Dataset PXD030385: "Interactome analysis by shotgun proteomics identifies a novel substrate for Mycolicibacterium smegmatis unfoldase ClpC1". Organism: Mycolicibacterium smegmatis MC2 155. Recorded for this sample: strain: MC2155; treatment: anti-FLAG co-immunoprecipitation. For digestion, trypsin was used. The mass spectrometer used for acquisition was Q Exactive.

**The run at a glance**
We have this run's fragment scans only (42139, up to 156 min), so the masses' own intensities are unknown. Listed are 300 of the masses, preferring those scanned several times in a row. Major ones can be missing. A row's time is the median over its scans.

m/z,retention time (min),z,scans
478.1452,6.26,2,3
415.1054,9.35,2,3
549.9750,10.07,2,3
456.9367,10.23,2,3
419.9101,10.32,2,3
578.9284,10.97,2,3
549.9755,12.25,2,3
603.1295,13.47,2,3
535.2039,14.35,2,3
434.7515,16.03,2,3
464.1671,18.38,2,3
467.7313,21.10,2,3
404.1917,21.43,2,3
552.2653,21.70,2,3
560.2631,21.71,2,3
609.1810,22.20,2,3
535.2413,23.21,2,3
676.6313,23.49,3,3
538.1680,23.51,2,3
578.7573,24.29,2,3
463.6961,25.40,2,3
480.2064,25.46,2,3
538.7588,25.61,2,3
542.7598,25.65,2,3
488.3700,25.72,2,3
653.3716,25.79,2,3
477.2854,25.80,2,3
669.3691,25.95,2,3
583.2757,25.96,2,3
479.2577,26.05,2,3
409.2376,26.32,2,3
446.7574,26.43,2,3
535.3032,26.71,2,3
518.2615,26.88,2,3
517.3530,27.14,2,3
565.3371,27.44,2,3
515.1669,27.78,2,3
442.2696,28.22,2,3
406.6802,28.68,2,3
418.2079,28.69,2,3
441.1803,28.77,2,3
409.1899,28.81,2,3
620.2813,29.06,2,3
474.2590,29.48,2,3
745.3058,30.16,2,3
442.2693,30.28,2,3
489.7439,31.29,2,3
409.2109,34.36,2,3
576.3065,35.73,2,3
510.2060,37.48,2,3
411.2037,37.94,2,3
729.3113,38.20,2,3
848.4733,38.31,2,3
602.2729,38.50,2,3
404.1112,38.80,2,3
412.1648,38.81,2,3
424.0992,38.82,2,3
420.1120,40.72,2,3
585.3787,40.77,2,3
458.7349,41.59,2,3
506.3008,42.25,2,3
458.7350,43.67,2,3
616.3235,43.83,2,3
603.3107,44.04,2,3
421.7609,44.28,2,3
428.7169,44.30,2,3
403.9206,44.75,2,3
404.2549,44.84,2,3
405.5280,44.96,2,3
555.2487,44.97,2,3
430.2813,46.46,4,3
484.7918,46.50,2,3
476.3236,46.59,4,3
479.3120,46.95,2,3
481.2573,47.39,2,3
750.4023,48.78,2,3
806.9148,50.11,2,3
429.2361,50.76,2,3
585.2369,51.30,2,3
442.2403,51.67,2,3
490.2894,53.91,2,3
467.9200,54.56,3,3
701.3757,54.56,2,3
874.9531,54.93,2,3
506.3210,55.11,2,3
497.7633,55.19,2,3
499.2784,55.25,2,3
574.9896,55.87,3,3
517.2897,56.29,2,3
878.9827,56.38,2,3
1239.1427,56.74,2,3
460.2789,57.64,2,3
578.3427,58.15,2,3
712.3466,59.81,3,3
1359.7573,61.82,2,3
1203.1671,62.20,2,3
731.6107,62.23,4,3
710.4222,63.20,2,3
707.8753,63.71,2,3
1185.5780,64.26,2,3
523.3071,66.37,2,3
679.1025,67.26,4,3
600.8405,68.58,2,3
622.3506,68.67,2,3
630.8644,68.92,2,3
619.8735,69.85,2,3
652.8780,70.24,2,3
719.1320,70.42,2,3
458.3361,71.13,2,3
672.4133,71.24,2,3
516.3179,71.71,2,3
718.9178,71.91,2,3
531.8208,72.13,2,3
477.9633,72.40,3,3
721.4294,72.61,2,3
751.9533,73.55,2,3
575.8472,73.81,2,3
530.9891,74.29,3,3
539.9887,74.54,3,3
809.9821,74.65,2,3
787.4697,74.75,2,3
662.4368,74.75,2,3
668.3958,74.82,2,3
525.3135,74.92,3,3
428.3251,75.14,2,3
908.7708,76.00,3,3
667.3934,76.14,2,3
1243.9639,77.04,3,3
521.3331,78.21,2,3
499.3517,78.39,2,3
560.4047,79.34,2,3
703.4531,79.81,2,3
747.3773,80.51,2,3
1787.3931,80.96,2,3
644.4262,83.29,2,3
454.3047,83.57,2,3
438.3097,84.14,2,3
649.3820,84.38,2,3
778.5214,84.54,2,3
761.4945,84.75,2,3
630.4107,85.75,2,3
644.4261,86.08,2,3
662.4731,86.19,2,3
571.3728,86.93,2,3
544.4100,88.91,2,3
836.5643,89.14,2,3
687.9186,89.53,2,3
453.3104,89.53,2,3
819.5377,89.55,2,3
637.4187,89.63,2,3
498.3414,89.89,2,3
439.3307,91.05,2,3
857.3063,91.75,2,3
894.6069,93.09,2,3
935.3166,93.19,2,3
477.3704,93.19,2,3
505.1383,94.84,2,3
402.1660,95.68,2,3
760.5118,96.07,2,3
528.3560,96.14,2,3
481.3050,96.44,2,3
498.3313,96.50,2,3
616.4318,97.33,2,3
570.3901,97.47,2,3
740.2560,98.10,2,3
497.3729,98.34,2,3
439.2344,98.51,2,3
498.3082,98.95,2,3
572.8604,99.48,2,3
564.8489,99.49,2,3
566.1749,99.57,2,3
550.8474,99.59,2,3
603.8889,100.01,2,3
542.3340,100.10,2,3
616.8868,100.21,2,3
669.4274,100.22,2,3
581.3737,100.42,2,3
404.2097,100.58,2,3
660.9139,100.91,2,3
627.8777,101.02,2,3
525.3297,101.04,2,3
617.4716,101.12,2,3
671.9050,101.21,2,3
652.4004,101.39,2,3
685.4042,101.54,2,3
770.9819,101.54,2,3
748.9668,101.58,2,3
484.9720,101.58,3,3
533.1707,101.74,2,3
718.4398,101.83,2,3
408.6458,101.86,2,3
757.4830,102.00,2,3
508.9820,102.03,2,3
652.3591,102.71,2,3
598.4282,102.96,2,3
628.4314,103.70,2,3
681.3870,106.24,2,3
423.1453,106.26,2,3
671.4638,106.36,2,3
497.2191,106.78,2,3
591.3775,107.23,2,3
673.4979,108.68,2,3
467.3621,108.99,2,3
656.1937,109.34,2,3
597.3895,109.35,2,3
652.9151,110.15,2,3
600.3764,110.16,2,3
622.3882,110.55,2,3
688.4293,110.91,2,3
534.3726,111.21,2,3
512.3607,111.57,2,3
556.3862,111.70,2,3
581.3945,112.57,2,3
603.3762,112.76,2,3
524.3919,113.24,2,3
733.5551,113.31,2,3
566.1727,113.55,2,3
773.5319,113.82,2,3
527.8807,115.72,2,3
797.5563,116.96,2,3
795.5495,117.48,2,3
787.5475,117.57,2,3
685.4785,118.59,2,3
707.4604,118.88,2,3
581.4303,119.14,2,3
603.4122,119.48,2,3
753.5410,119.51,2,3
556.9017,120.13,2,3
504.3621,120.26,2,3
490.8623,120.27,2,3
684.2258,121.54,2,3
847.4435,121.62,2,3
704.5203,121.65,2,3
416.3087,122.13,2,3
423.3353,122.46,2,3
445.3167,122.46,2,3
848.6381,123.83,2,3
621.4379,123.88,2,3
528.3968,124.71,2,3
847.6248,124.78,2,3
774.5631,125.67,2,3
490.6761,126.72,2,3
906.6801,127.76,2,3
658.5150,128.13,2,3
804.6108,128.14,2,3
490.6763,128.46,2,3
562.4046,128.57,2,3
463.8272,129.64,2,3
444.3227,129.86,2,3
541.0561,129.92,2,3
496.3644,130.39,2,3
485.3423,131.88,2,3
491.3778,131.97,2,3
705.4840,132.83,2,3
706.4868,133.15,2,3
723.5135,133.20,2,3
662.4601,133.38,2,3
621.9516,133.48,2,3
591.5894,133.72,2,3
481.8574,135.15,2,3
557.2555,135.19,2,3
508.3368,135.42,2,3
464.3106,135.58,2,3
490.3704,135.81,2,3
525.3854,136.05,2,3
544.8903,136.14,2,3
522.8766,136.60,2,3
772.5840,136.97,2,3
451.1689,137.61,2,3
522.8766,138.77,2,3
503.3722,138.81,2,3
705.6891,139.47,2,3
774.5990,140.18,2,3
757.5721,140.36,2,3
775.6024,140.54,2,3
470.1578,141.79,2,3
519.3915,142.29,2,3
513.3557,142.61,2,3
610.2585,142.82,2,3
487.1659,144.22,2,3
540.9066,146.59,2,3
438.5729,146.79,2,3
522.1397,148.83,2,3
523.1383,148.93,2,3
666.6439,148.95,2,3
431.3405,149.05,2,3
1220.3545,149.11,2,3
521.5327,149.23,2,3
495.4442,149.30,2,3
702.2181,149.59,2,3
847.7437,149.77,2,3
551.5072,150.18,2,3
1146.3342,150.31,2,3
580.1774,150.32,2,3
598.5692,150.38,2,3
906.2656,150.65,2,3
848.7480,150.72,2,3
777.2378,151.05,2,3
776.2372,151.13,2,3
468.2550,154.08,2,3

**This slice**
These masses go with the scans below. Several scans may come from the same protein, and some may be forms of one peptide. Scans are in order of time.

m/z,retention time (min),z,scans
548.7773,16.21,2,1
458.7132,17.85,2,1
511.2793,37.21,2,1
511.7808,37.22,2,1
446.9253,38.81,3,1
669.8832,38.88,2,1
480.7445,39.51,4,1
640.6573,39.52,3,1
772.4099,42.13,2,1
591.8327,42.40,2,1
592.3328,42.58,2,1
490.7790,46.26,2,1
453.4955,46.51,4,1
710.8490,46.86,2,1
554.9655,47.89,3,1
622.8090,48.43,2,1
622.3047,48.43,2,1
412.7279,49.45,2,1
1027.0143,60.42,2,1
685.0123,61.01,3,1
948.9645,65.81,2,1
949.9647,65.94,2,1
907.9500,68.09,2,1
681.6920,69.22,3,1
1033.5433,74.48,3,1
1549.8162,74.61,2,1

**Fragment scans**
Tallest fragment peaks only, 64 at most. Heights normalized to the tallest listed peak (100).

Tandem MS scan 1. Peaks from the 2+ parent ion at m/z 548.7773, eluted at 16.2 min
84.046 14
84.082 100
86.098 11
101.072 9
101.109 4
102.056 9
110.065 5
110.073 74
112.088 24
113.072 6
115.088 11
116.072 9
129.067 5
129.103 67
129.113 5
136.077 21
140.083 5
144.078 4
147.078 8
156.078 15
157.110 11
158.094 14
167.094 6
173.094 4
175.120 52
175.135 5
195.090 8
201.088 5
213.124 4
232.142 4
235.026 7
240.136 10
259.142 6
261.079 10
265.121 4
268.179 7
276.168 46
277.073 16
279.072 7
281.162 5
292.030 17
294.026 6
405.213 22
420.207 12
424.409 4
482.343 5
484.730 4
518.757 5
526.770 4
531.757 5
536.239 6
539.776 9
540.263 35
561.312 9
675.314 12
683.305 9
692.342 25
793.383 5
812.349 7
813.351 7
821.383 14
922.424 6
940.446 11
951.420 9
Rank 1: RKEYDETR (99%)
Protein: Chaperone protein DnaJ (dnaJ, A0QQD0)
Assigned peaks: 84.082 = immonium K-NH3, 175.120 = y1+, 276.168 = y2+, 540.263 = precursor-NH3++, 692.342 = b5+, 112.088 = immonium R-NH3, 405.213 = y3+, 136.077 = immonium Y, 84.046 = immonium E-H2O, 821.383 = b6+, 158.094 = y1-NH3+, 675.314 = b5-NH3+, 157.110 = y1-H2O+, 940.446 = y7+, 102.056 = immonium E, 539.776 = precursor-H2O++, 683.305 = y5+, 268.179 = b2-NH3+, 813.351 = y6+ isotope, 812.349 = y6+, 536.239 = internal KEYD, 259.142 = y2-NH3+, 922.424 = b7+, 129.113 = a1+, 101.109 = immonium K

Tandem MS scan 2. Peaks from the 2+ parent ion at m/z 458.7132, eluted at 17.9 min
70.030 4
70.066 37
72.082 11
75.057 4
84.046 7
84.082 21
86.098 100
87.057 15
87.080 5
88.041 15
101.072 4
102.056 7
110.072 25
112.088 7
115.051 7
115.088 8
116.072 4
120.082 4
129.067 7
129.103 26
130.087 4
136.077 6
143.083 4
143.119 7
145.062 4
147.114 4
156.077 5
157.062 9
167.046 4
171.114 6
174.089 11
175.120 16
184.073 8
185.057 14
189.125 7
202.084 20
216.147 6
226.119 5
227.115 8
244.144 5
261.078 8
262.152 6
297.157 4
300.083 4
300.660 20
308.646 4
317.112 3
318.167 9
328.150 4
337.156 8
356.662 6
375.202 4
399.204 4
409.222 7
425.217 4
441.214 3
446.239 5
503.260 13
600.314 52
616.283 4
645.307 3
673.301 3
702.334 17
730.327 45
Rank 1: NSDPGAAER (99%)
Protein: Chaperone protein DnaJ (dnaJ, A0QQD0)
Assigned peaks: 600.314 = y6+, 70.066 = immonium P, 300.660 = y6++, 202.084 = b2+, 175.120 = y1+, 87.057 = a1+, 88.041 = immonium D, 185.057 = b2-NH3+, 503.260 = y5+, 174.089 = a2+, 184.073 = b2-H2O+, 84.046 = immonium E-H2O, 112.088 = immonium R-NH3, 102.056 = immonium E, 446.239 = y4+, 226.119 = internal PGA, 300.083 = b3-NH3+, 375.202 = y3+, 297.157 = internal PGAA, 317.112 = b3+

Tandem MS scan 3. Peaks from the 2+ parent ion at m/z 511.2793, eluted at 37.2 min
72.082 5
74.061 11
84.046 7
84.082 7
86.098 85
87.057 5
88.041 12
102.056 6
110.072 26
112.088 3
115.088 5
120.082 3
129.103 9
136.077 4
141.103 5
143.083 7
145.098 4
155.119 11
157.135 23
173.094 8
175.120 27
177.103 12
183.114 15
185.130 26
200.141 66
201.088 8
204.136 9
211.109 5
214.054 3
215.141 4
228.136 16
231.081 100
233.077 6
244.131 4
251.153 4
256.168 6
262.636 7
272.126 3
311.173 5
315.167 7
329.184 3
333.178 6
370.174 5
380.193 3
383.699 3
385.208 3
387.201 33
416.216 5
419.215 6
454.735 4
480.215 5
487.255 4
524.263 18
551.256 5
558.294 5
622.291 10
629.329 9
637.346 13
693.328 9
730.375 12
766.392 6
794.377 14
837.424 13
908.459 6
Rank 1: LAAELHPDR (99%)
Protein: Chaperone protein DnaJ (dnaJ, A0QQD0)
Assigned peaks: 86.098 = immonium L/I, 387.201 = y3+, 175.120 = y1+, 185.130 = b2+, 110.072 = immonium H, 157.135 = a2+, 524.263 = y4+, 837.424 = y7+, 637.346 = y5+, 88.041 = immonium D, 84.046 = immonium E-H2O, 262.636 = y4++, 256.168 = b3+, 908.459 = y8+, 102.056 = immonium E, 766.392 = y6+, 419.215 = y7++, 370.174 = y3-NH3+, 454.735 = y8++, 272.126 = internal AAE, 385.208 = b4+, 112.088 = immonium R-NH3, 380.193 = internal ELH, 383.699 = y6++
Likely co-fragmented peptide: NLTAAAM[Oxidation]EGK [z=2] - 204.136 = y2+, 228.136 = b2+, 329.184 = b3+, 333.178 = y3+, 480.215 = y4+, 551.256 = y5+, 622.291 = y6+, 693.328 = y7+, 794.377 = y8+

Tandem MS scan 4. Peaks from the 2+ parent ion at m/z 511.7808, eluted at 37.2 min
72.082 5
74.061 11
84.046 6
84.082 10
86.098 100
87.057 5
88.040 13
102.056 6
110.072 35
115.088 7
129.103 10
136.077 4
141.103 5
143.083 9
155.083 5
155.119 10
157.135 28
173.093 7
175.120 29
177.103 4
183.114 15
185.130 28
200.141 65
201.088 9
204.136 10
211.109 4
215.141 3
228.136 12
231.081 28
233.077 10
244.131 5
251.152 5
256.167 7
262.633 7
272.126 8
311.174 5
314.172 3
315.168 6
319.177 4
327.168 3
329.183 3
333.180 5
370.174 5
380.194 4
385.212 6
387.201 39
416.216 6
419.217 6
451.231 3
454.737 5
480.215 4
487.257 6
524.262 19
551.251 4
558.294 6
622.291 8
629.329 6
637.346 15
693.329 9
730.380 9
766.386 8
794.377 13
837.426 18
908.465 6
Rank 1: LAAELHPDR picked at isotope +1 (99%)
Protein: Chaperone protein DnaJ (dnaJ, A0QQD0)
Assigned peaks: 86.098 = immonium L/I, 387.201 = y3+, 110.072 = immonium H, 175.120 = y1+, 157.135 = a2+, 185.130 = b2+, 524.262 = y4+, 837.426 = y7+, 637.346 = y5+, 88.040 = immonium D, 143.083 = internal AA, 201.088 = internal AE, 272.126 = internal AAE, 766.386 = y6+, 256.167 = b3+, 262.633 = y4++, 173.093 = internal AE-CO, 115.088 = internal AA-CO, 385.212 = b4+, 419.217 = y7++, 908.465 = y8+, 102.056 = immonium E, 84.046 = immonium E-H2O, 370.174 = y3-NH3+, 454.737 = y8++, 251.152 = internal LH, 380.194 = internal ELH, 319.177 = y5++, 314.172 = internal AEL, 451.231 = internal AELH

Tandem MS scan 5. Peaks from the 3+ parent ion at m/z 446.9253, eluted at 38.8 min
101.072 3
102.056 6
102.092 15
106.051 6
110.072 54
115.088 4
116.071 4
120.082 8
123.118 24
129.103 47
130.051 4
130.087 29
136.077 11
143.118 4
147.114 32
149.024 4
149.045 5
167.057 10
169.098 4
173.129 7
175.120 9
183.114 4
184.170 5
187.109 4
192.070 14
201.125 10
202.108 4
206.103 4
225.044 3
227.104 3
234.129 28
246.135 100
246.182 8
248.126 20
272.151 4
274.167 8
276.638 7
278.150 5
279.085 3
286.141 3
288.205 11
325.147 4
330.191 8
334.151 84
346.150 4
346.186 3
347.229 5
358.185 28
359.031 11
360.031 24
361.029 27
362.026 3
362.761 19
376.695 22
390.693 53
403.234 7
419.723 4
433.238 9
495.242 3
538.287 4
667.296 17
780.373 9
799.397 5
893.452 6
Rank 1: RSGGHGDLLVTVK (99%)
Protein: Chaperone protein DnaJ (dnaJ, A0QQD0)
Assigned peaks: 334.151 = b7++, 110.072 = immonium H, 390.693 = b8++, 129.103 = y1-H2O+, 147.114 = y1+, 130.087 = y1-NH3+, 358.185 = b4+, 248.126 = b5++, 667.296 = b7+, 201.125 = internal VT, 780.373 = b8+, 330.191 = a4+, 246.182 = y2+, 173.129 = internal VT-CO, 276.638 = b6++, 893.452 = b9+, 347.229 = y3+, 325.147 = b7-H2O++, 183.114 = internal VT-H2O, 538.287 = b11-H2O++, 495.242 = b5+, 286.141 = internal GDL

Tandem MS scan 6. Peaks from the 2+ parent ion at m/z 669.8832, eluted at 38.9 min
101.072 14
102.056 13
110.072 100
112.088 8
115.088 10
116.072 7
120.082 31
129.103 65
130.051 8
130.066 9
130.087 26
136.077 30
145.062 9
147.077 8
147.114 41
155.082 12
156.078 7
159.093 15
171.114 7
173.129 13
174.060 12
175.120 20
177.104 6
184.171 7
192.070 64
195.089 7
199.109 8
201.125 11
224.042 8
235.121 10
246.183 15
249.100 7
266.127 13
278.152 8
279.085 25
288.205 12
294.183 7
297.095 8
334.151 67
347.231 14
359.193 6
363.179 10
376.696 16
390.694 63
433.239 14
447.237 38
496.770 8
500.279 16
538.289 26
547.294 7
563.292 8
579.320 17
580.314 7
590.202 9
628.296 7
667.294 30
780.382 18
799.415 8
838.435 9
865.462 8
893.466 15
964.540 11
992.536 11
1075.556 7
The same neutral mass as scan 5, in a different charge state and at about the same time. Recurring here: scan 5's b7+, b7++, b8+, b8++, b9+, y1+, y2+ and y3+.
Rank 1: RSGGHGDLLVTVK (99%)
Protein: Chaperone protein DnaJ (dnaJ, A0QQD0)
Assigned peaks: 110.072 = immonium H, 334.151 = b7++, 129.103 = y1-H2O+, 390.694 = b8++, 147.114 = y1+, 447.237 = b9++, 667.294 = b7+, 538.289 = b11-H2O++, 130.087 = y1-NH3+, 780.382 = b8+, 246.183 = y2+, 893.466 = b9+, 347.231 = y3+, 173.129 = internal VT-CO, 201.125 = internal VT, 992.536 = b10+, 964.540 = a10+, 145.062 = internal SG, 112.088 = immonium R-NH3, 496.770 = b10++, 195.089 = internal GH, 547.294 = b11++

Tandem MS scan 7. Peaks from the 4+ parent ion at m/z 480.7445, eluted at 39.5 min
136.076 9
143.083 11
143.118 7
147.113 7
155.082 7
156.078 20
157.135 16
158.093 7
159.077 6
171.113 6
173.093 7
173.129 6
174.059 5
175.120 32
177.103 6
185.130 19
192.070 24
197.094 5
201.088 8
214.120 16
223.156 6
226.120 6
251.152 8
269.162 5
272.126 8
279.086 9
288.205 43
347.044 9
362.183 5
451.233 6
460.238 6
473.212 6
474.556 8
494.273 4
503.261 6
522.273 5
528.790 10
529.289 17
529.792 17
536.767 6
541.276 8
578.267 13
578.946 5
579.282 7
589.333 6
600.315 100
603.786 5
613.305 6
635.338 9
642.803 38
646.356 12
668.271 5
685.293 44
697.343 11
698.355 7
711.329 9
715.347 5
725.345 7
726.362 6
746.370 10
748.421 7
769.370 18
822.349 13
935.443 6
Rank 1: LAAELHPDRNSDPGAAER picked at isotope +1 (90%)
Protein: Chaperone protein DnaJ (dnaJ, A0QQD0)
Assigned peaks: 600.315 = y6+, 685.293 = internal PDRNSD, 642.803 = y12++, 175.120 = y1+, 185.130 = b2+, 157.135 = a2+, 711.329 = y13++, 474.556 = y13+++, 272.126 = internal AAE, 158.093 = y1-NH3+, 579.282 = y16+++ isotope, 226.120 = internal PGA, 536.767 = y10++, 451.233 = internal AELH, 503.261 = y5+, 473.212 = internal DRNS, 578.946 = y16+++, 715.347 = y7+

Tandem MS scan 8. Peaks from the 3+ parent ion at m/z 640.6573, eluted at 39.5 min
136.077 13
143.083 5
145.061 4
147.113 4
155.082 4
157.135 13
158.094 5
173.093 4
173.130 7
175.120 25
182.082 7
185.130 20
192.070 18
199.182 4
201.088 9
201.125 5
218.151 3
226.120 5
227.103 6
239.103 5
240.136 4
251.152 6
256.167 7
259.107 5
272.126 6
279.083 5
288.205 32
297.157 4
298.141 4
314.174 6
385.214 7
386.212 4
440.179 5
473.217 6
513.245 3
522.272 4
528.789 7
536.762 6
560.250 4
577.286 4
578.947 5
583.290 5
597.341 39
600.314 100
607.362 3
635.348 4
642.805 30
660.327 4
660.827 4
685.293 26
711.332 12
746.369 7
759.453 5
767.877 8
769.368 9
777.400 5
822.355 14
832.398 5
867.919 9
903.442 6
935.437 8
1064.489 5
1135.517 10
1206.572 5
Rank 1: LAAELHPDRNSDPGAAER picked at isotope +1 (99%)
Protein: Chaperone protein DnaJ (dnaJ, A0QQD0)
Assigned peaks: 600.314 = y6+, 642.805 = y12++, 685.293 = internal PDRNSD, 175.120 = y1+, 185.130 = b2+, 157.135 = a2+, 711.332 = y13++, 867.919 = y16++, 201.088 = internal AE, 767.877 = y14++, 256.167 = b3+, 385.214 = b4+, 314.174 = internal AEL, 251.152 = internal LH, 903.442 = y17++, 473.217 = internal DRNS, 272.126 = internal AAE, 536.762 = y10++, 832.398 = y15++, 583.290 = y6-NH3+, 226.120 = internal PGA, 158.094 = y1-NH3+, 578.947 = y16+++, 143.083 = internal AA, 155.082 = internal PG, 660.827 = b12++ isotope, 297.157 = internal PGAA, 660.327 = b12++, 173.093 = internal AE-CO

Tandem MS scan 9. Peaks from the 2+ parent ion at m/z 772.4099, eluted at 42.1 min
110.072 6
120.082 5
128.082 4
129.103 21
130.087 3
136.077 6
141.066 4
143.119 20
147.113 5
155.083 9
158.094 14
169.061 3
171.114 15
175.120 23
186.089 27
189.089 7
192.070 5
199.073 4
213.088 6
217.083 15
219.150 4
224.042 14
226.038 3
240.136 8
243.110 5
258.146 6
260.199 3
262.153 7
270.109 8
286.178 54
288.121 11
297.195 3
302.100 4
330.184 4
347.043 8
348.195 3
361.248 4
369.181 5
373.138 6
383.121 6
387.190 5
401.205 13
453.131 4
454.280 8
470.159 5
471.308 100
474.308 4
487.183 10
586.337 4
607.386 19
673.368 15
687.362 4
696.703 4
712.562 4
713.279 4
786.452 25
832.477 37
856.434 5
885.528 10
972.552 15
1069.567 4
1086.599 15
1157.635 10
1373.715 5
Rank 1: AVSEANSVLSDPAKR (99%)
Protein: Chaperone protein DnaJ (dnaJ, A0QQD0)
Assigned peaks: 471.308 = y4+, 186.089 = internal AN, 786.452 = y7+, 175.120 = y1+, 143.119 = a2+, 972.552 = y9+, 1086.599 = y10+, 673.368 = y6+, 171.114 = b2+, 217.083 = internal SE, 158.094 = y1-NH3+, 288.121 = internal SEA, 1157.635 = y11+, 885.528 = y8+, 240.136 = b3-H2O+, 270.109 = internal SEA-H2O, 454.280 = y4-NH3+, 189.089 = internal SE-CO, 258.146 = b3+, 213.088 = internal DP, 369.181 = b4-H2O+, 387.190 = b4+, 1373.715 = y13+, 687.362 = y13++, 199.073 = internal SE-H2O, 586.337 = y5+, 1069.567 = y10-NH3+, 297.195 = internal PAK

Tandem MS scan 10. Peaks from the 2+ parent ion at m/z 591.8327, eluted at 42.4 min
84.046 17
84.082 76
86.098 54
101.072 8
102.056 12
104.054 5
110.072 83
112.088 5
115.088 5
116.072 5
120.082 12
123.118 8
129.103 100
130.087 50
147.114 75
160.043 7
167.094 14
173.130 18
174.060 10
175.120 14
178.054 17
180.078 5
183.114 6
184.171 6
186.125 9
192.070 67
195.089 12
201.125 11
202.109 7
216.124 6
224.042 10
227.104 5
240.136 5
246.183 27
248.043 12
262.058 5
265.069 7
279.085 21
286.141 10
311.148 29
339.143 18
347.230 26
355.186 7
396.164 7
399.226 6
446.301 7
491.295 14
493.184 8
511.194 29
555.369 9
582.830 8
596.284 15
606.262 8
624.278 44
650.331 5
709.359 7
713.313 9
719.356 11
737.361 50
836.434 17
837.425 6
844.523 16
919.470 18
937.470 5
Compared with scan 6, this peptide measures about 156.10 Da lighter. The peaks in common include scan 6's y1+, y2+ and y3+. Moved by the same mass: that scan's b7+ to 511.194 (b6+ here), b8+ to 624.278 (b7+ here), b9+ to 737.361 (b8+ here), b10+ to 836.434 (b9+ here).
Rank 1: SGGHGDLLVTVK (99%)
Protein: Chaperone protein DnaJ (dnaJ, A0QQD0)
Assigned peaks: 129.103 = y1-H2O+, 110.072 = immonium H, 84.082 = immonium K-NH3, 147.114 = y1+, 86.098 = immonium L/I, 130.087 = y1-NH3+, 737.361 = b8+, 624.278 = b7+, 511.194 = b6+, 311.148 = a4+, 246.183 = y2+, 347.230 = y3+, 173.130 = internal VT-CO, 339.143 = b4+, 919.470 = b10-H2O+, 836.434 = b9+, 844.523 = y8+, 596.284 = a7+, 167.094 = internal GH-CO, 491.295 = y9++, 195.089 = internal GH, 719.356 = b8-H2O+, 201.125 = internal VT, 286.141 = internal GDL, 493.184 = b6-H2O+, 606.262 = b7-H2O+, 582.830 = precursor-H2O++, 446.301 = y4+, 396.164 = b5+, 183.114 = internal VT-H2O, 399.226 = internal GDLL, 937.470 = b10+

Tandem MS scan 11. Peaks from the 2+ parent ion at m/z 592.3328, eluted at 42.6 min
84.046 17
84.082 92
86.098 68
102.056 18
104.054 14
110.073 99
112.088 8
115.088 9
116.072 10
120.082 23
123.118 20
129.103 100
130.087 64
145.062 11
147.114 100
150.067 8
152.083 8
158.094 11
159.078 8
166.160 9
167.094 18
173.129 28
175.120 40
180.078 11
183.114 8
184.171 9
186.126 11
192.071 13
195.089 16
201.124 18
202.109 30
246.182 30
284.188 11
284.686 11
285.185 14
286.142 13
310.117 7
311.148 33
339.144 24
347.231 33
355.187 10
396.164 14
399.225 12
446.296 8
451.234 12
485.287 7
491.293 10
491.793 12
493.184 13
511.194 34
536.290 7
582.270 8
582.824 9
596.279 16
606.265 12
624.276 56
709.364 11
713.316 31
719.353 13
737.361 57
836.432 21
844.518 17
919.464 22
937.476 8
Rank 1: SGGHGDLLVTVK picked at isotope +1 (99%)
Protein: Chaperone protein DnaJ (dnaJ, A0QQD0)
Assigned peaks: 129.103 = y1-H2O+, 147.114 = y1+, 110.073 = immonium H, 84.082 = immonium K-NH3, 86.098 = immonium L/I, 130.087 = y1-NH3+, 737.361 = b8+, 624.276 = b7+, 511.194 = b6+, 347.231 = y3+, 311.148 = a4+, 246.182 = y2+, 173.129 = internal VT-CO, 339.144 = b4+, 919.464 = b10-H2O+, 836.432 = b9+, 167.094 = internal GH-CO, 201.124 = internal VT, 844.518 = y8+, 195.089 = internal GH, 596.279 = a7+, 396.164 = b5+, 719.353 = b8-H2O+, 286.142 = internal GDL, 493.184 = b6-H2O+, 399.225 = internal GDLL, 491.793 = y9++ isotope, 606.265 = b7-H2O+, 145.062 = b2+, 709.364 = a8+, 491.293 = y9++, 582.824 = precursor-H2O++, 937.476 = b10+, 183.114 = internal VT-H2O, 446.296 = y4+, 310.117 = internal HGD

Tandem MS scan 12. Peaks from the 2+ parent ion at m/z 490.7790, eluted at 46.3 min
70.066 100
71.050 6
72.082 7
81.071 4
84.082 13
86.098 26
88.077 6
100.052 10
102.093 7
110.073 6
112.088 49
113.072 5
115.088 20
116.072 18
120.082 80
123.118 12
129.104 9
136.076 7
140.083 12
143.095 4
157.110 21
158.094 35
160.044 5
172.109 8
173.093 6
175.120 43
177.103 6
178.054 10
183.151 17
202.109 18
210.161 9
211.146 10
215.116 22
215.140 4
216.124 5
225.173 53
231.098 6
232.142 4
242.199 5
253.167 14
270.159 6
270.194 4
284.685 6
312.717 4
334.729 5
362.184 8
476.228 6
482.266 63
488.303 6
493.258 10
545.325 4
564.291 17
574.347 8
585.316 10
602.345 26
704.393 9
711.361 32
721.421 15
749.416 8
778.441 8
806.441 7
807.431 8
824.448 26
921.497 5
Rank 1: RLFAGGFGR (99%)
Protein: Chaperone protein DnaJ (dnaJ, A0QQD0)
Assigned peaks: 120.082 = immonium F, 482.266 = precursor-NH3++, 112.088 = immonium R-NH3, 175.120 = y1+, 158.094 = y1-NH3+, 711.361 = y7+, 824.448 = y8+, 602.345 = b6+, 86.098 = immonium L/I, 215.116 = y2-NH3+, 157.110 = y1-H2O+, 564.291 = y6+, 721.421 = a7+, 253.167 = b2-NH3+, 493.258 = y5+, 585.316 = b6-NH3+, 807.431 = y8-NH3+, 362.184 = y3-NH3+, 749.416 = b7+, 778.441 = a8+, 574.347 = a6+, 806.441 = b8+, 476.228 = y5-NH3+, 488.303 = b4+, 242.199 = a2+, 545.325 = b5+, 232.142 = y2+, 270.194 = b2+

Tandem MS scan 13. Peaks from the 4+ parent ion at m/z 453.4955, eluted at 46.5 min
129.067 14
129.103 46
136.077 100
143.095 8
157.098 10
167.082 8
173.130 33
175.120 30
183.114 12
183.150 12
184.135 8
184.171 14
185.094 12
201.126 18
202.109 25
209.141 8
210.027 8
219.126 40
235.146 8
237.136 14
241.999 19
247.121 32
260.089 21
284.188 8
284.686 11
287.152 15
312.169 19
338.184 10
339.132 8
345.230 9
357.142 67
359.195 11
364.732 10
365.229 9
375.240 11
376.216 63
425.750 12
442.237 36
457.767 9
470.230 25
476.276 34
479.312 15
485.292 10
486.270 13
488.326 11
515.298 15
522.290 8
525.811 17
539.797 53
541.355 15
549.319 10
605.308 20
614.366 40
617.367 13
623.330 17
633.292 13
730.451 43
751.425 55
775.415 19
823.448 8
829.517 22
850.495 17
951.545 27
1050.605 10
Rank 1: GAPSGDLYVTVHVRPDK (99%)
Protein: Chaperone protein DnaJ (dnaJ, A0QQD0)
Assigned peaks: 136.077 = immonium Y, 357.142 = internal PSGD, 376.216 = y6++, 751.425 = y6+, 129.103 = y1-H2O+, 614.366 = y5+, 476.276 = y8++, 951.545 = y8+, 470.230 = internal PSGDL, 260.089 = internal SGD, 775.415 = b15++, 525.811 = y9++, 850.495 = y7+, 515.298 = y4+, 129.067 = b2+, 633.292 = internal PSGDLY, 425.750 = y7++, 359.195 = y3+, 1050.605 = y9+, 338.184 = internal TVH

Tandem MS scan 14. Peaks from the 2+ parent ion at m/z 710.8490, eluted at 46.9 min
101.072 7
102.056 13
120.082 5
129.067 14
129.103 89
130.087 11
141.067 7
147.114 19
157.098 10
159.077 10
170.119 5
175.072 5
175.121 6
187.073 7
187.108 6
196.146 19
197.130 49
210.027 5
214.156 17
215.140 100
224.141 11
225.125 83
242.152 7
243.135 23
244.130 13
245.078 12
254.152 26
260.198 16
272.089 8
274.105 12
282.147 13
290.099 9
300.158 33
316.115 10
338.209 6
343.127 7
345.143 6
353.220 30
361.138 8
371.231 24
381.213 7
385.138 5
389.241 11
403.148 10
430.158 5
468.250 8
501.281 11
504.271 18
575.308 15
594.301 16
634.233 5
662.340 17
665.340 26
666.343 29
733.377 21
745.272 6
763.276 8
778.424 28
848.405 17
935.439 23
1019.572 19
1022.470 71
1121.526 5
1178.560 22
Rank 1: ELGVSSDASADEIK (99%)
Protein: Chaperone protein DnaJ (dnaJ, A0QQD0)
Assigned peaks: 215.140 = a2+, 129.103 = y1-H2O+, 225.125 = b2-H2O+, 1022.470 = y10+, 300.158 = b3+, 371.231 = y3-H2O+, 935.439 = y9+, 243.135 = b2+, 1178.560 = y12+, 733.377 = y7+, 147.114 = y1+, 504.271 = y4+, 662.340 = y6+, 848.405 = y8+, 260.198 = y2+, 575.308 = y5+, 244.130 = internal GVS, 102.056 = a1+, 282.147 = b3-H2O+, 245.078 = internal DE, 274.105 = internal SDA, 389.241 = y3+, 130.087 = y1-NH3+, 159.077 = internal AS, 316.115 = internal ADE, 403.148 = internal SADE, 157.098 = internal GV, 290.099 = internal SSD, 468.250 = b5-H2O+, 272.089 = internal SSD-H2O, 361.138 = internal SSDA, 187.073 = internal DA, 141.067 = internal AS-H2O, 381.213 = b4-H2O+, 187.108 = internal VS, 345.143 = internal DASA, 175.072 = internal SS

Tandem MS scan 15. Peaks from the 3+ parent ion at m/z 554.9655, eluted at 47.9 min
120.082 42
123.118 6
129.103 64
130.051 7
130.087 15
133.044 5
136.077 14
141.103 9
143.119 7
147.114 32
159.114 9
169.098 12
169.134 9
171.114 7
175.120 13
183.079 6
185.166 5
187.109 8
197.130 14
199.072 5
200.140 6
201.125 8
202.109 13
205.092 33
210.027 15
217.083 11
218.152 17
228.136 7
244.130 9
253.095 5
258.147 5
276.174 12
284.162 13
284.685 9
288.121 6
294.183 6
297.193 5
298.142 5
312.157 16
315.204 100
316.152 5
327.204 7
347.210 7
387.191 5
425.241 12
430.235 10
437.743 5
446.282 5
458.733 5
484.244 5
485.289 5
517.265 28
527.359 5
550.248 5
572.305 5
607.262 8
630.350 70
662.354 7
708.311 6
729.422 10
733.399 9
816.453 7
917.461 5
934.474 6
Rank 1: FKAVSEANSVLSDPAK (99%)
Protein: Chaperone protein DnaJ (dnaJ, A0QQD0)
Assigned peaks: 315.204 = y3+, 630.350 = y6+, 129.103 = y1-H2O+, 120.082 = immonium F, 147.114 = y1+, 517.265 = y5+, 218.152 = y2+, 130.087 = y1-NH3+, 169.098 = internal PA, 276.174 = b2+, 217.083 = internal SE, 729.422 = y7+, 430.235 = y4+, 159.114 = internal VS-CO, 733.399 = b7+, 141.103 = internal PA-CO, 187.109 = internal VS, 201.125 = y2-NH3+, 347.210 = b3+, 662.354 = b6+, 143.119 = internal AV-CO, 816.453 = y8+, 171.114 = internal AV, 934.474 = b9+, 288.121 = internal SEA, 200.140 = y2-H2O+, 297.193 = y3-H2O+, 446.282 = b4+, 458.733 = b9-H2O++, 258.147 = internal AVS, 316.152 = internal VSE, 199.072 = internal SE-H2O, 387.191 = internal AVSE, 298.142 = internal VSE-H2O

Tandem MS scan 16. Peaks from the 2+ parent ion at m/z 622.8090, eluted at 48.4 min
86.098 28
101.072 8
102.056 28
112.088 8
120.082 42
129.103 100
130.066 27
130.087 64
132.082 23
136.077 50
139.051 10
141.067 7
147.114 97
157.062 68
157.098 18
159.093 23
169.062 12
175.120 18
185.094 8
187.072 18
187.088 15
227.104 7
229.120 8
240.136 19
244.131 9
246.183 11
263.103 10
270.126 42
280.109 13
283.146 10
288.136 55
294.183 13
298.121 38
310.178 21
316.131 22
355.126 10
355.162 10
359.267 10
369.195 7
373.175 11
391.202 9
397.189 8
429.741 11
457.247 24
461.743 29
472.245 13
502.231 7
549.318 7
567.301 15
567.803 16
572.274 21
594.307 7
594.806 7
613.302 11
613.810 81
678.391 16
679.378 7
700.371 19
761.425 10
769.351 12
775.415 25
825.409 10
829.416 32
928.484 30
Rank 1: EWVEKDFYK picked at isotope +1 (99%)
Protein: Chaperone protein DnaJ (dnaJ, A0QQD0)
Assigned peaks: 129.103 = y1-H2O+, 147.114 = y1+, 130.087 = y1-NH3+, 288.136 = a2+, 136.077 = immonium Y, 120.082 = immonium F, 298.121 = b2-H2O+, 829.416 = y6+, 928.484 = y7+, 102.056 = a1+, 457.247 = y3+, 159.093 = immonium W, 316.131 = b2+, 310.178 = y2+, 572.274 = y4+, 700.371 = y5+, 472.245 = internal VEKD, 769.351 = b6-H2O+, 613.302 = precursor-H2O++, 373.175 = internal EKD, 263.103 = internal DF, 355.162 = internal EKD-H2O, 244.131 = internal KD, 391.202 = internal KDF, 229.120 = internal VE, 397.189 = b3-H2O+

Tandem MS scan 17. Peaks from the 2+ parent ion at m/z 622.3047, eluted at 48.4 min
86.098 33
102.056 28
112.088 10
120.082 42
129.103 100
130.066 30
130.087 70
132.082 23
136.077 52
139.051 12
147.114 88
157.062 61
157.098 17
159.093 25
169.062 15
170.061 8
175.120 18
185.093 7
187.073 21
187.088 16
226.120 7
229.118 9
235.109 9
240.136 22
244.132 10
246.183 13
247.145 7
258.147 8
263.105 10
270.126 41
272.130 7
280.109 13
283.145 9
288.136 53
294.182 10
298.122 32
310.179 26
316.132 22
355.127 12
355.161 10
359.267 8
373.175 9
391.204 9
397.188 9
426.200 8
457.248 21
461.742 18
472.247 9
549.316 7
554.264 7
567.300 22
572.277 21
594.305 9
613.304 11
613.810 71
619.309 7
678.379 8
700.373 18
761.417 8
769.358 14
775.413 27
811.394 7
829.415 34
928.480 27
Rank 1: EWVEKDFYK (90%)
Protein: Chaperone protein DnaJ (dnaJ, A0QQD0)
Assigned peaks: 129.103 = y1-H2O+, 147.114 = y1+, 130.087 = y1-NH3+, 288.136 = a2+, 136.077 = immonium Y, 120.082 = immonium F, 829.415 = y6+, 298.122 = b2-H2O+, 102.056 = a1+, 928.480 = y7+, 310.179 = y2+, 159.093 = immonium W, 240.136 = internal EK-H2O, 316.132 = b2+, 572.277 = y4+, 457.248 = y3+, 700.373 = y5+, 769.358 = b6-H2O+, 613.304 = precursor-H2O++, 355.161 = internal EKD-H2O, 244.132 = internal KD, 263.105 = internal DF, 397.188 = b3-H2O+, 472.247 = internal VEKD, 229.118 = internal VE, 235.109 = internal DF-CO, 373.175 = internal EKD, 258.147 = internal EK, 554.264 = y4-H2O+

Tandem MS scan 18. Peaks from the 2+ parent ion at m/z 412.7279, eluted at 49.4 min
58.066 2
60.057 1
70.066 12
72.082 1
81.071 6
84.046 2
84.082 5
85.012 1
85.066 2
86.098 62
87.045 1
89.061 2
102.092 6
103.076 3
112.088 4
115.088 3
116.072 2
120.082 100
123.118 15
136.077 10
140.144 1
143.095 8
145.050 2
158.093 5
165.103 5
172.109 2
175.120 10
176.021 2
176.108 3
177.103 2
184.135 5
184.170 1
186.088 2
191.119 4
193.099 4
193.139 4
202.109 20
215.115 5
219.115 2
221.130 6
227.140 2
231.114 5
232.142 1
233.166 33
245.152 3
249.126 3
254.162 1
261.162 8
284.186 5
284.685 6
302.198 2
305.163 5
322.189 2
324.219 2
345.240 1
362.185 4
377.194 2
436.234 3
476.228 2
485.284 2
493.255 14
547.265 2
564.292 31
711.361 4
Compared with scan 12, this peptide measures about 156.10 Da lighter. Recurring here: scan 12's y1+, y2+, y5+, y6+ and y7+.
Rank 1: LFAGGFGR (99%)
Protein: Chaperone protein DnaJ (dnaJ, A0QQD0)
Assigned peaks: 120.082 = immonium F, 86.098 = immonium L/I, 233.166 = a2+, 564.292 = y6+, 493.255 = y5+, 175.120 = y1+, 261.162 = b2+, 158.093 = y1-NH3+, 215.115 = y2-NH3+, 191.119 = internal FA-CO, 112.088 = immonium R-NH3, 362.185 = y3-NH3+, 711.361 = y7+, 436.234 = y4+, 219.115 = internal FA, 186.088 = internal AGG, 547.265 = y6-NH3+, 476.228 = y5-NH3+, 232.142 = y2+

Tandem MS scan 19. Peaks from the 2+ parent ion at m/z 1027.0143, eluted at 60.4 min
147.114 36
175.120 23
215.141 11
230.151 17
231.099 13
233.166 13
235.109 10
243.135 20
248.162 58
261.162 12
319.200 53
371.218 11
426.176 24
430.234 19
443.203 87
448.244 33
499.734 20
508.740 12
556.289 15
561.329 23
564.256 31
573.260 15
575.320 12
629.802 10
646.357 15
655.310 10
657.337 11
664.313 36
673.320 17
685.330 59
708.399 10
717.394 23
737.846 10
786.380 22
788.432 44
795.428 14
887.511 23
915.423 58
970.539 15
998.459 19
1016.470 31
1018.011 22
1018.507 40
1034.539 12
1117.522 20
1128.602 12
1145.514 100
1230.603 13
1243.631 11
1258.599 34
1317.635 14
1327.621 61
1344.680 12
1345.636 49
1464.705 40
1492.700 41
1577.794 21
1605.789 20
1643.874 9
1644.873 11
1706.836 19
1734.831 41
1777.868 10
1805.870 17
Rank 1: RGNDLETETELSFLEATK (99%)
Protein: Chaperone protein DnaJ (dnaJ, A0QQD0)
Assigned peaks: 1145.514 = b10+, 443.203 = b4+, 1327.621 = b12-H2O+, 685.330 = b6+, 248.162 = y2+, 915.423 = b8+, 319.200 = y3+, 1345.636 = b12+, 1492.700 = b13+, 1734.831 = b15+, 1464.705 = a13+, 1018.507 = precursor-NH3++, 664.313 = b12-H2O++, 147.114 = y1+, 1258.599 = b11+, 448.244 = y4+, 1016.470 = b9+, 564.256 = b10-H2O++, 426.176 = b4-NH3+, 561.329 = y5+, 786.380 = b7+, 1018.011 = precursor-H2O++, 1577.794 = a14+, 243.135 = internal LE, 1605.789 = b14+, 499.734 = b9-H2O++, 1117.522 = a10+, 1706.836 = a15+, 430.234 = y4-H2O+, 998.459 = b9-H2O+, 230.151 = y2-H2O+, 1805.870 = b16+, 673.320 = b12++, 573.260 = b10++, 556.289 = b5+, 1317.635 = a12+, 795.428 = y7+, 233.166 = internal FL-CO, 1230.603 = a11+, 231.099 = internal ET, 261.162 = internal FL, 508.740 = b9++, 657.337 = a6+, 215.141 = internal LE-CO, 708.399 = y6+, 629.802 = b11++, 737.846 = b13-H2O++, 1777.868 = a16+, 235.109 = internal SF

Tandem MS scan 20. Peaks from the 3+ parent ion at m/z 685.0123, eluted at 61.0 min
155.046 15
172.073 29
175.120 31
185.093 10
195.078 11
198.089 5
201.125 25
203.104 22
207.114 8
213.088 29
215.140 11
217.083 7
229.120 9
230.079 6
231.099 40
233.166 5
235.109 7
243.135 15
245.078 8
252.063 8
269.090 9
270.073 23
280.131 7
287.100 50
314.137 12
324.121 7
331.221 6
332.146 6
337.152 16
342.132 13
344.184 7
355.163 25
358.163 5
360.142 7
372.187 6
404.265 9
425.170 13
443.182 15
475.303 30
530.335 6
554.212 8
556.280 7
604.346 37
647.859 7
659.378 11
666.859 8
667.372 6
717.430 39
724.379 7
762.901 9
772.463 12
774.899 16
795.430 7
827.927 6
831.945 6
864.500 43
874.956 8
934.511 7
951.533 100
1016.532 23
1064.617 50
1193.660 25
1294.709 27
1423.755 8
Rank 1: unassigned

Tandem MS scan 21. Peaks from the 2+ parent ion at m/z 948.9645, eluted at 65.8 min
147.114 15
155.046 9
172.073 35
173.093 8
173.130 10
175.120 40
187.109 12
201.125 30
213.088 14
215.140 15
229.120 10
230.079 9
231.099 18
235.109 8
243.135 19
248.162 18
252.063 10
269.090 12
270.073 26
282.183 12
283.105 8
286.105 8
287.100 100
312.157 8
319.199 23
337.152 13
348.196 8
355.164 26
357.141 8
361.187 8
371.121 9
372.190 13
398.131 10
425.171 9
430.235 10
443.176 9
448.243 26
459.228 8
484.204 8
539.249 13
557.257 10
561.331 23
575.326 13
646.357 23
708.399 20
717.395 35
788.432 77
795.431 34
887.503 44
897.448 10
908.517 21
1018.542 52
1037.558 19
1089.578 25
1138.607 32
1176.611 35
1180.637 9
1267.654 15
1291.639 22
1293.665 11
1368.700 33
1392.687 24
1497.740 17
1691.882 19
Compared with scan 19, this peptide measures about 156.10 Da lighter. The peaks in common include scan 19's y1+, y2+, y3+, y4+, y5+, y6+ and y7+. Shifted by that mass: that scan's b4+ to 287.100 (b3+ here).
Rank 1: GNDLETETELSFLEATK (99%)
Protein: Chaperone protein DnaJ (dnaJ, A0QQD0)
Assigned peaks: 287.100 = b3+, 172.073 = b2+, 795.431 = y7+, 1368.700 = y12+, 1138.607 = y10+, 448.243 = y4+, 270.073 = b3-NH3+, 561.331 = y5+, 319.199 = y3+, 908.517 = y8+, 708.399 = y6+, 1037.558 = y9+, 248.162 = y2+, 1497.740 = y13+, 147.114 = y1+, 1267.654 = y11+, 269.090 = b3-H2O+, 430.235 = y4-H2O+, 155.046 = b2-NH3+, 348.196 = internal LSF

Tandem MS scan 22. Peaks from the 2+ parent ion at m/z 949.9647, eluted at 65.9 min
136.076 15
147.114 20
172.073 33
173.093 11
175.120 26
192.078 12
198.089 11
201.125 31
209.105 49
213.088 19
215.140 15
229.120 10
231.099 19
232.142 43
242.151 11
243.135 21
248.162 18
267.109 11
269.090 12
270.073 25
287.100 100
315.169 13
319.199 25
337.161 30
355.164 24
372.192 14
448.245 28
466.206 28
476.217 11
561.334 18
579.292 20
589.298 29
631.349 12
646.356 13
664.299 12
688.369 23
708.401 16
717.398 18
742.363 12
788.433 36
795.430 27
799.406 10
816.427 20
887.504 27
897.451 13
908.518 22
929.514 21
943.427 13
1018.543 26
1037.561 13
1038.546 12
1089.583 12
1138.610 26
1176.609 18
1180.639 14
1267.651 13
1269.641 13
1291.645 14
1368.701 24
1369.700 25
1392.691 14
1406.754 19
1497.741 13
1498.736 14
Rank 1: GNDLETETELSFLEATK picked at isotope +2 (99%)
Protein: Chaperone protein DnaJ (dnaJ, A0QQD0)
Assigned peaks: 287.100 = b3+, 172.073 = b2+, 448.245 = y4+, 795.430 = y7+, 1138.610 = y10+, 1369.700 = y12+ isotope, 319.199 = y3+, 270.073 = b3-NH3+, 1368.701 = y12+, 908.518 = y8+, 147.114 = y1+, 561.334 = y5+, 248.162 = y2+, 708.401 = y6+, 1498.736 = y13+ isotope, 1497.741 = y13+, 1267.651 = y11+, 1037.561 = y9+, 269.090 = b3-H2O+

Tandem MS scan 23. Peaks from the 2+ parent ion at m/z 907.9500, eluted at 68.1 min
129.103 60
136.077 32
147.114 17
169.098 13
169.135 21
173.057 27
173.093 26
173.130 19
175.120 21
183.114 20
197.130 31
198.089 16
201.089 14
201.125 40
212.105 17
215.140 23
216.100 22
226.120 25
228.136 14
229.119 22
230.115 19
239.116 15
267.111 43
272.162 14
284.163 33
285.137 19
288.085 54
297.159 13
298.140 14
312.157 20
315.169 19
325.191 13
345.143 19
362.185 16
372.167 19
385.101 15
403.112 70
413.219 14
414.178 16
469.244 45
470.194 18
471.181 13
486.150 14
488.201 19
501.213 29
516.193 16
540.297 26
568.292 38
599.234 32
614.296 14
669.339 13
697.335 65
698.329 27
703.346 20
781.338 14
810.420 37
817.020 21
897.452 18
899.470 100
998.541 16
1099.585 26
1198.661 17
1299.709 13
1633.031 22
Rank 1: DGDDLTVTVPVSFHELA (99%)
Protein: Chaperone protein DnaJ (dnaJ, A0QQD0)
Assigned peaks: 899.470 = y8+, 403.112 = b4+, 697.335 = internal PVSFHE, 288.085 = b3+, 469.244 = y4+, 568.292 = internal PVSFH, 284.163 = internal PVS, 599.234 = b6-H2O+, 501.213 = internal SFHE, 173.057 = b2+, 1099.585 = y10+, 703.346 = y6+, 372.167 = internal SFH, 488.201 = a5+, 1198.661 = y11+, 516.193 = b5+, 414.178 = internal FHE, 998.541 = y9+, 385.101 = b4-H2O+, 1299.709 = y12+

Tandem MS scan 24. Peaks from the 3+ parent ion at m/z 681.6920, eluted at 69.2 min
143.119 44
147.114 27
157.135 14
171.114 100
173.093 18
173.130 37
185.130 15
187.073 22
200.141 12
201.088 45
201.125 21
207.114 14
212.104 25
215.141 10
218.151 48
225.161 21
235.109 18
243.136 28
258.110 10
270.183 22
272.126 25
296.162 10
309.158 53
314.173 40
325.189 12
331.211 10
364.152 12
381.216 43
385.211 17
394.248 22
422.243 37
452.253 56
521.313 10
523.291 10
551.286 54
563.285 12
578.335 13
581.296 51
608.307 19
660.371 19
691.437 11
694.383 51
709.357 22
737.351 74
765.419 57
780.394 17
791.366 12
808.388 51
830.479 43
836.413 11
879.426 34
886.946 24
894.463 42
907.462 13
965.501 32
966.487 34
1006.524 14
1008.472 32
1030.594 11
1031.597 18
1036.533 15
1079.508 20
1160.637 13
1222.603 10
Rank 1: VAVPPNLEGEAAEALEAYAK picked at isotope +1 (99%)
Protein: Chaperone protein DnaJ (dnaJ, A0QQD0)
Assigned peaks: 171.114 = b2+, 765.419 = y7+, 452.253 = y4+, 551.286 = internal PPNLE, 309.158 = internal PPN, 581.296 = y5+, 694.383 = y6+, 218.151 = y2+, 143.119 = a2+, 381.216 = y3+, 894.463 = y8+, 314.173 = internal EAL, 422.243 = internal PPNL, 965.501 = y9+, 147.114 = y1+, 272.126 = internal EAA, 886.946 = y17++, 270.183 = b3+, 201.125 = y2-NH3+, 608.307 = internal PPNLEG, 385.211 = internal AEAL, 1036.533 = y10+, 1006.524 = b10+, 578.335 = b6+, 563.285 = y5-H2O+, 200.141 = y2-H2O+, 364.152 = internal EAY, 325.189 = internal PNL, 1222.603 = y12+, 258.110 = internal GEA, 296.162 = internal EAL-H2O

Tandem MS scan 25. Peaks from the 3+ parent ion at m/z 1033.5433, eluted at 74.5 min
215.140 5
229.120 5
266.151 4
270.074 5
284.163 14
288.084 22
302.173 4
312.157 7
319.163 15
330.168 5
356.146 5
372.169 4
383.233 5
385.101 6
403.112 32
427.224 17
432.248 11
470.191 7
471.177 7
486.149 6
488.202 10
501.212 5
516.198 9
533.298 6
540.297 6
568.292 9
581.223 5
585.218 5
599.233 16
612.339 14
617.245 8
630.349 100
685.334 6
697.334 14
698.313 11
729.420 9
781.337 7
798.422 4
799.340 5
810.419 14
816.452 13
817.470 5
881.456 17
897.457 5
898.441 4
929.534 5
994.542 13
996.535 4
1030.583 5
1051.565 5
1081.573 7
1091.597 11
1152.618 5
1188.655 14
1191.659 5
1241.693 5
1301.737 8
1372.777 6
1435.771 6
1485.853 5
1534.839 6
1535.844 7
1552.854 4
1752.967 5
Rank 1: DGDDLTVTVPVSFHELALGTTLSVPTLDGK picked at isotope +1 (99%)
Protein: Chaperone protein DnaJ (dnaJ, A0QQD0)
Assigned peaks: 630.349 = y6+, 403.112 = b4+, 288.084 = b3+, 427.224 = internal PTLD, 599.233 = b6-H2O+, 319.163 = y3+, 284.163 = internal PVS, 612.339 = y6-H2O+, 697.334 = internal PVSFHE, 1188.655 = y12+, 816.452 = y8+, 1091.597 = y21++, 432.248 = y4+, 488.202 = a5+, 568.292 = internal PVSFH, 516.198 = b5+, 729.420 = y7+, 1301.737 = y13+, 617.245 = b6+, 312.157 = internal DLT-H2O, 385.101 = b4-H2O+, 1372.777 = y14+, 533.298 = y5+, 501.212 = internal SFHE, 229.120 = internal DL, 929.534 = y9+, 1485.853 = y15+, 1030.583 = y10+, 1191.659 = y23++, 383.233 = internal VPVS, 330.168 = internal DLT, 215.140 = internal LT, 270.074 = b3-H2O+, 302.173 = internal TVT, 266.151 = internal PVS-H2O, 372.169 = internal SFH

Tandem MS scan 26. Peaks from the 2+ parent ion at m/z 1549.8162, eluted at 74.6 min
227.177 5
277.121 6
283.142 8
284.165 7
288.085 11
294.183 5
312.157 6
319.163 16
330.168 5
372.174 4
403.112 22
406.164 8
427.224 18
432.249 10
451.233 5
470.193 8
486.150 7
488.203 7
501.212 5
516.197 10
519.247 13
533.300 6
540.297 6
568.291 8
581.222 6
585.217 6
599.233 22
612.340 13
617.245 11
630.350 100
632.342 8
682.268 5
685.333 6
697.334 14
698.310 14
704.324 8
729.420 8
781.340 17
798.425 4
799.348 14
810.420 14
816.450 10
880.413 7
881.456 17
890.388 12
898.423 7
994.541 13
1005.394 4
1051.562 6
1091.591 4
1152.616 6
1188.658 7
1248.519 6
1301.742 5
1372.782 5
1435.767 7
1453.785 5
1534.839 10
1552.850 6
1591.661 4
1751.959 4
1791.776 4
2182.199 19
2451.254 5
Rank 1: DGDDLTVTVPVSFHELALGTTLSVPTLDGK picked at isotope +1 (99%)
Protein: Chaperone protein DnaJ (dnaJ, A0QQD0)
Assigned peaks: 630.350 = y6+, 403.112 = b4+, 599.233 = b6-H2O+, 2182.199 = y21+, 427.224 = internal PTLD, 319.163 = y3+, 697.334 = internal PVSFHE, 799.348 = b8-H2O+, 698.310 = b7-H2O+, 612.340 = y6-H2O+, 288.085 = b3+, 617.245 = b6+, 816.450 = y8+, 432.249 = y4+, 516.197 = b5+, 568.291 = internal PVSFH, 729.420 = y7+, 488.203 = a5+, 1188.658 = y12+, 284.165 = internal PVS, 898.423 = b9-H2O+, 312.157 = internal DLT-H2O, 533.300 = y5+, 1301.742 = y13+, 330.168 = internal DLT, 501.212 = internal SFHE, 1372.782 = y14+, 451.233 = internal HELA, 1751.959 = y17+, 1091.591 = y21++

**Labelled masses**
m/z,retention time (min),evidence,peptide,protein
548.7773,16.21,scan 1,RKEYDETR,dnaJ
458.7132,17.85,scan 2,NSDPGAAER,dnaJ
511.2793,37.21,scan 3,LAAELHPDR,dnaJ
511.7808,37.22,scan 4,LAAELHPDR picked at isotope +1,dnaJ
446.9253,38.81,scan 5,RSGGHGDLLVTVK,dnaJ
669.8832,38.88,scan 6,RSGGHGDLLVTVK,dnaJ
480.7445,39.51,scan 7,LAAELHPDRNSDPGAAER picked at isotope +1,dnaJ
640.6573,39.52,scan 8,LAAELHPDRNSDPGAAER picked at isotope +1,dnaJ
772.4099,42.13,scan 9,AVSEANSVLSDPAKR,dnaJ
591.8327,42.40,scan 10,SGGHGDLLVTVK,dnaJ
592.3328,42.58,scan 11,SGGHGDLLVTVK picked at isotope +1,dnaJ
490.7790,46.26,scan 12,RLFAGGFGR,dnaJ
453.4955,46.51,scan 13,GAPSGDLYVTVHVRPDK,dnaJ
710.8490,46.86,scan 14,ELGVSSDASADEIK,dnaJ
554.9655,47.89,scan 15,FKAVSEANSVLSDPAK,dnaJ
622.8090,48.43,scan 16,EWVEKDFYK picked at isotope +1,dnaJ
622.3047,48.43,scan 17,EWVEKDFYK,dnaJ
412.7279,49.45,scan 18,LFAGGFGR,dnaJ
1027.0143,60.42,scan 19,RGNDLETETELSFLEATK,dnaJ
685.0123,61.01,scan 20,unknown,-
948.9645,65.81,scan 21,GNDLETETELSFLEATK,dnaJ
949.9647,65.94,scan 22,GNDLETETELSFLEATK picked at isotope +2,dnaJ
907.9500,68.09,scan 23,DGDDLTVTVPVSFHELA,dnaJ
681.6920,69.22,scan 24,VAVPPNLEGEAAEALEAYAK picked at isotope +1,dnaJ
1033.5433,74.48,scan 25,DGDDLTVTVPVSFHELALGTTLSVPTLDGK picked at isotope +1,dnaJ
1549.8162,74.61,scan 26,DGDDLTVTVPVSFHELALGTTLSVPTLDGK picked at isotope +1,dnaJ

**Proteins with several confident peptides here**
- Scans 1, 2, 3, 4, 5, 6, 7, 8, 9, 10, 11, 12, 13, 14, 15, 16, 17, 18, 19, 21, 22, 23, 24, 25 and 26: 18 peptides of Chaperone protein DnaJ (dnaJ, A0QQD0). These scans cover residues 5-27, 33-83, 141-158, 266-282, 287-316 and 341-373 of its 390 residues.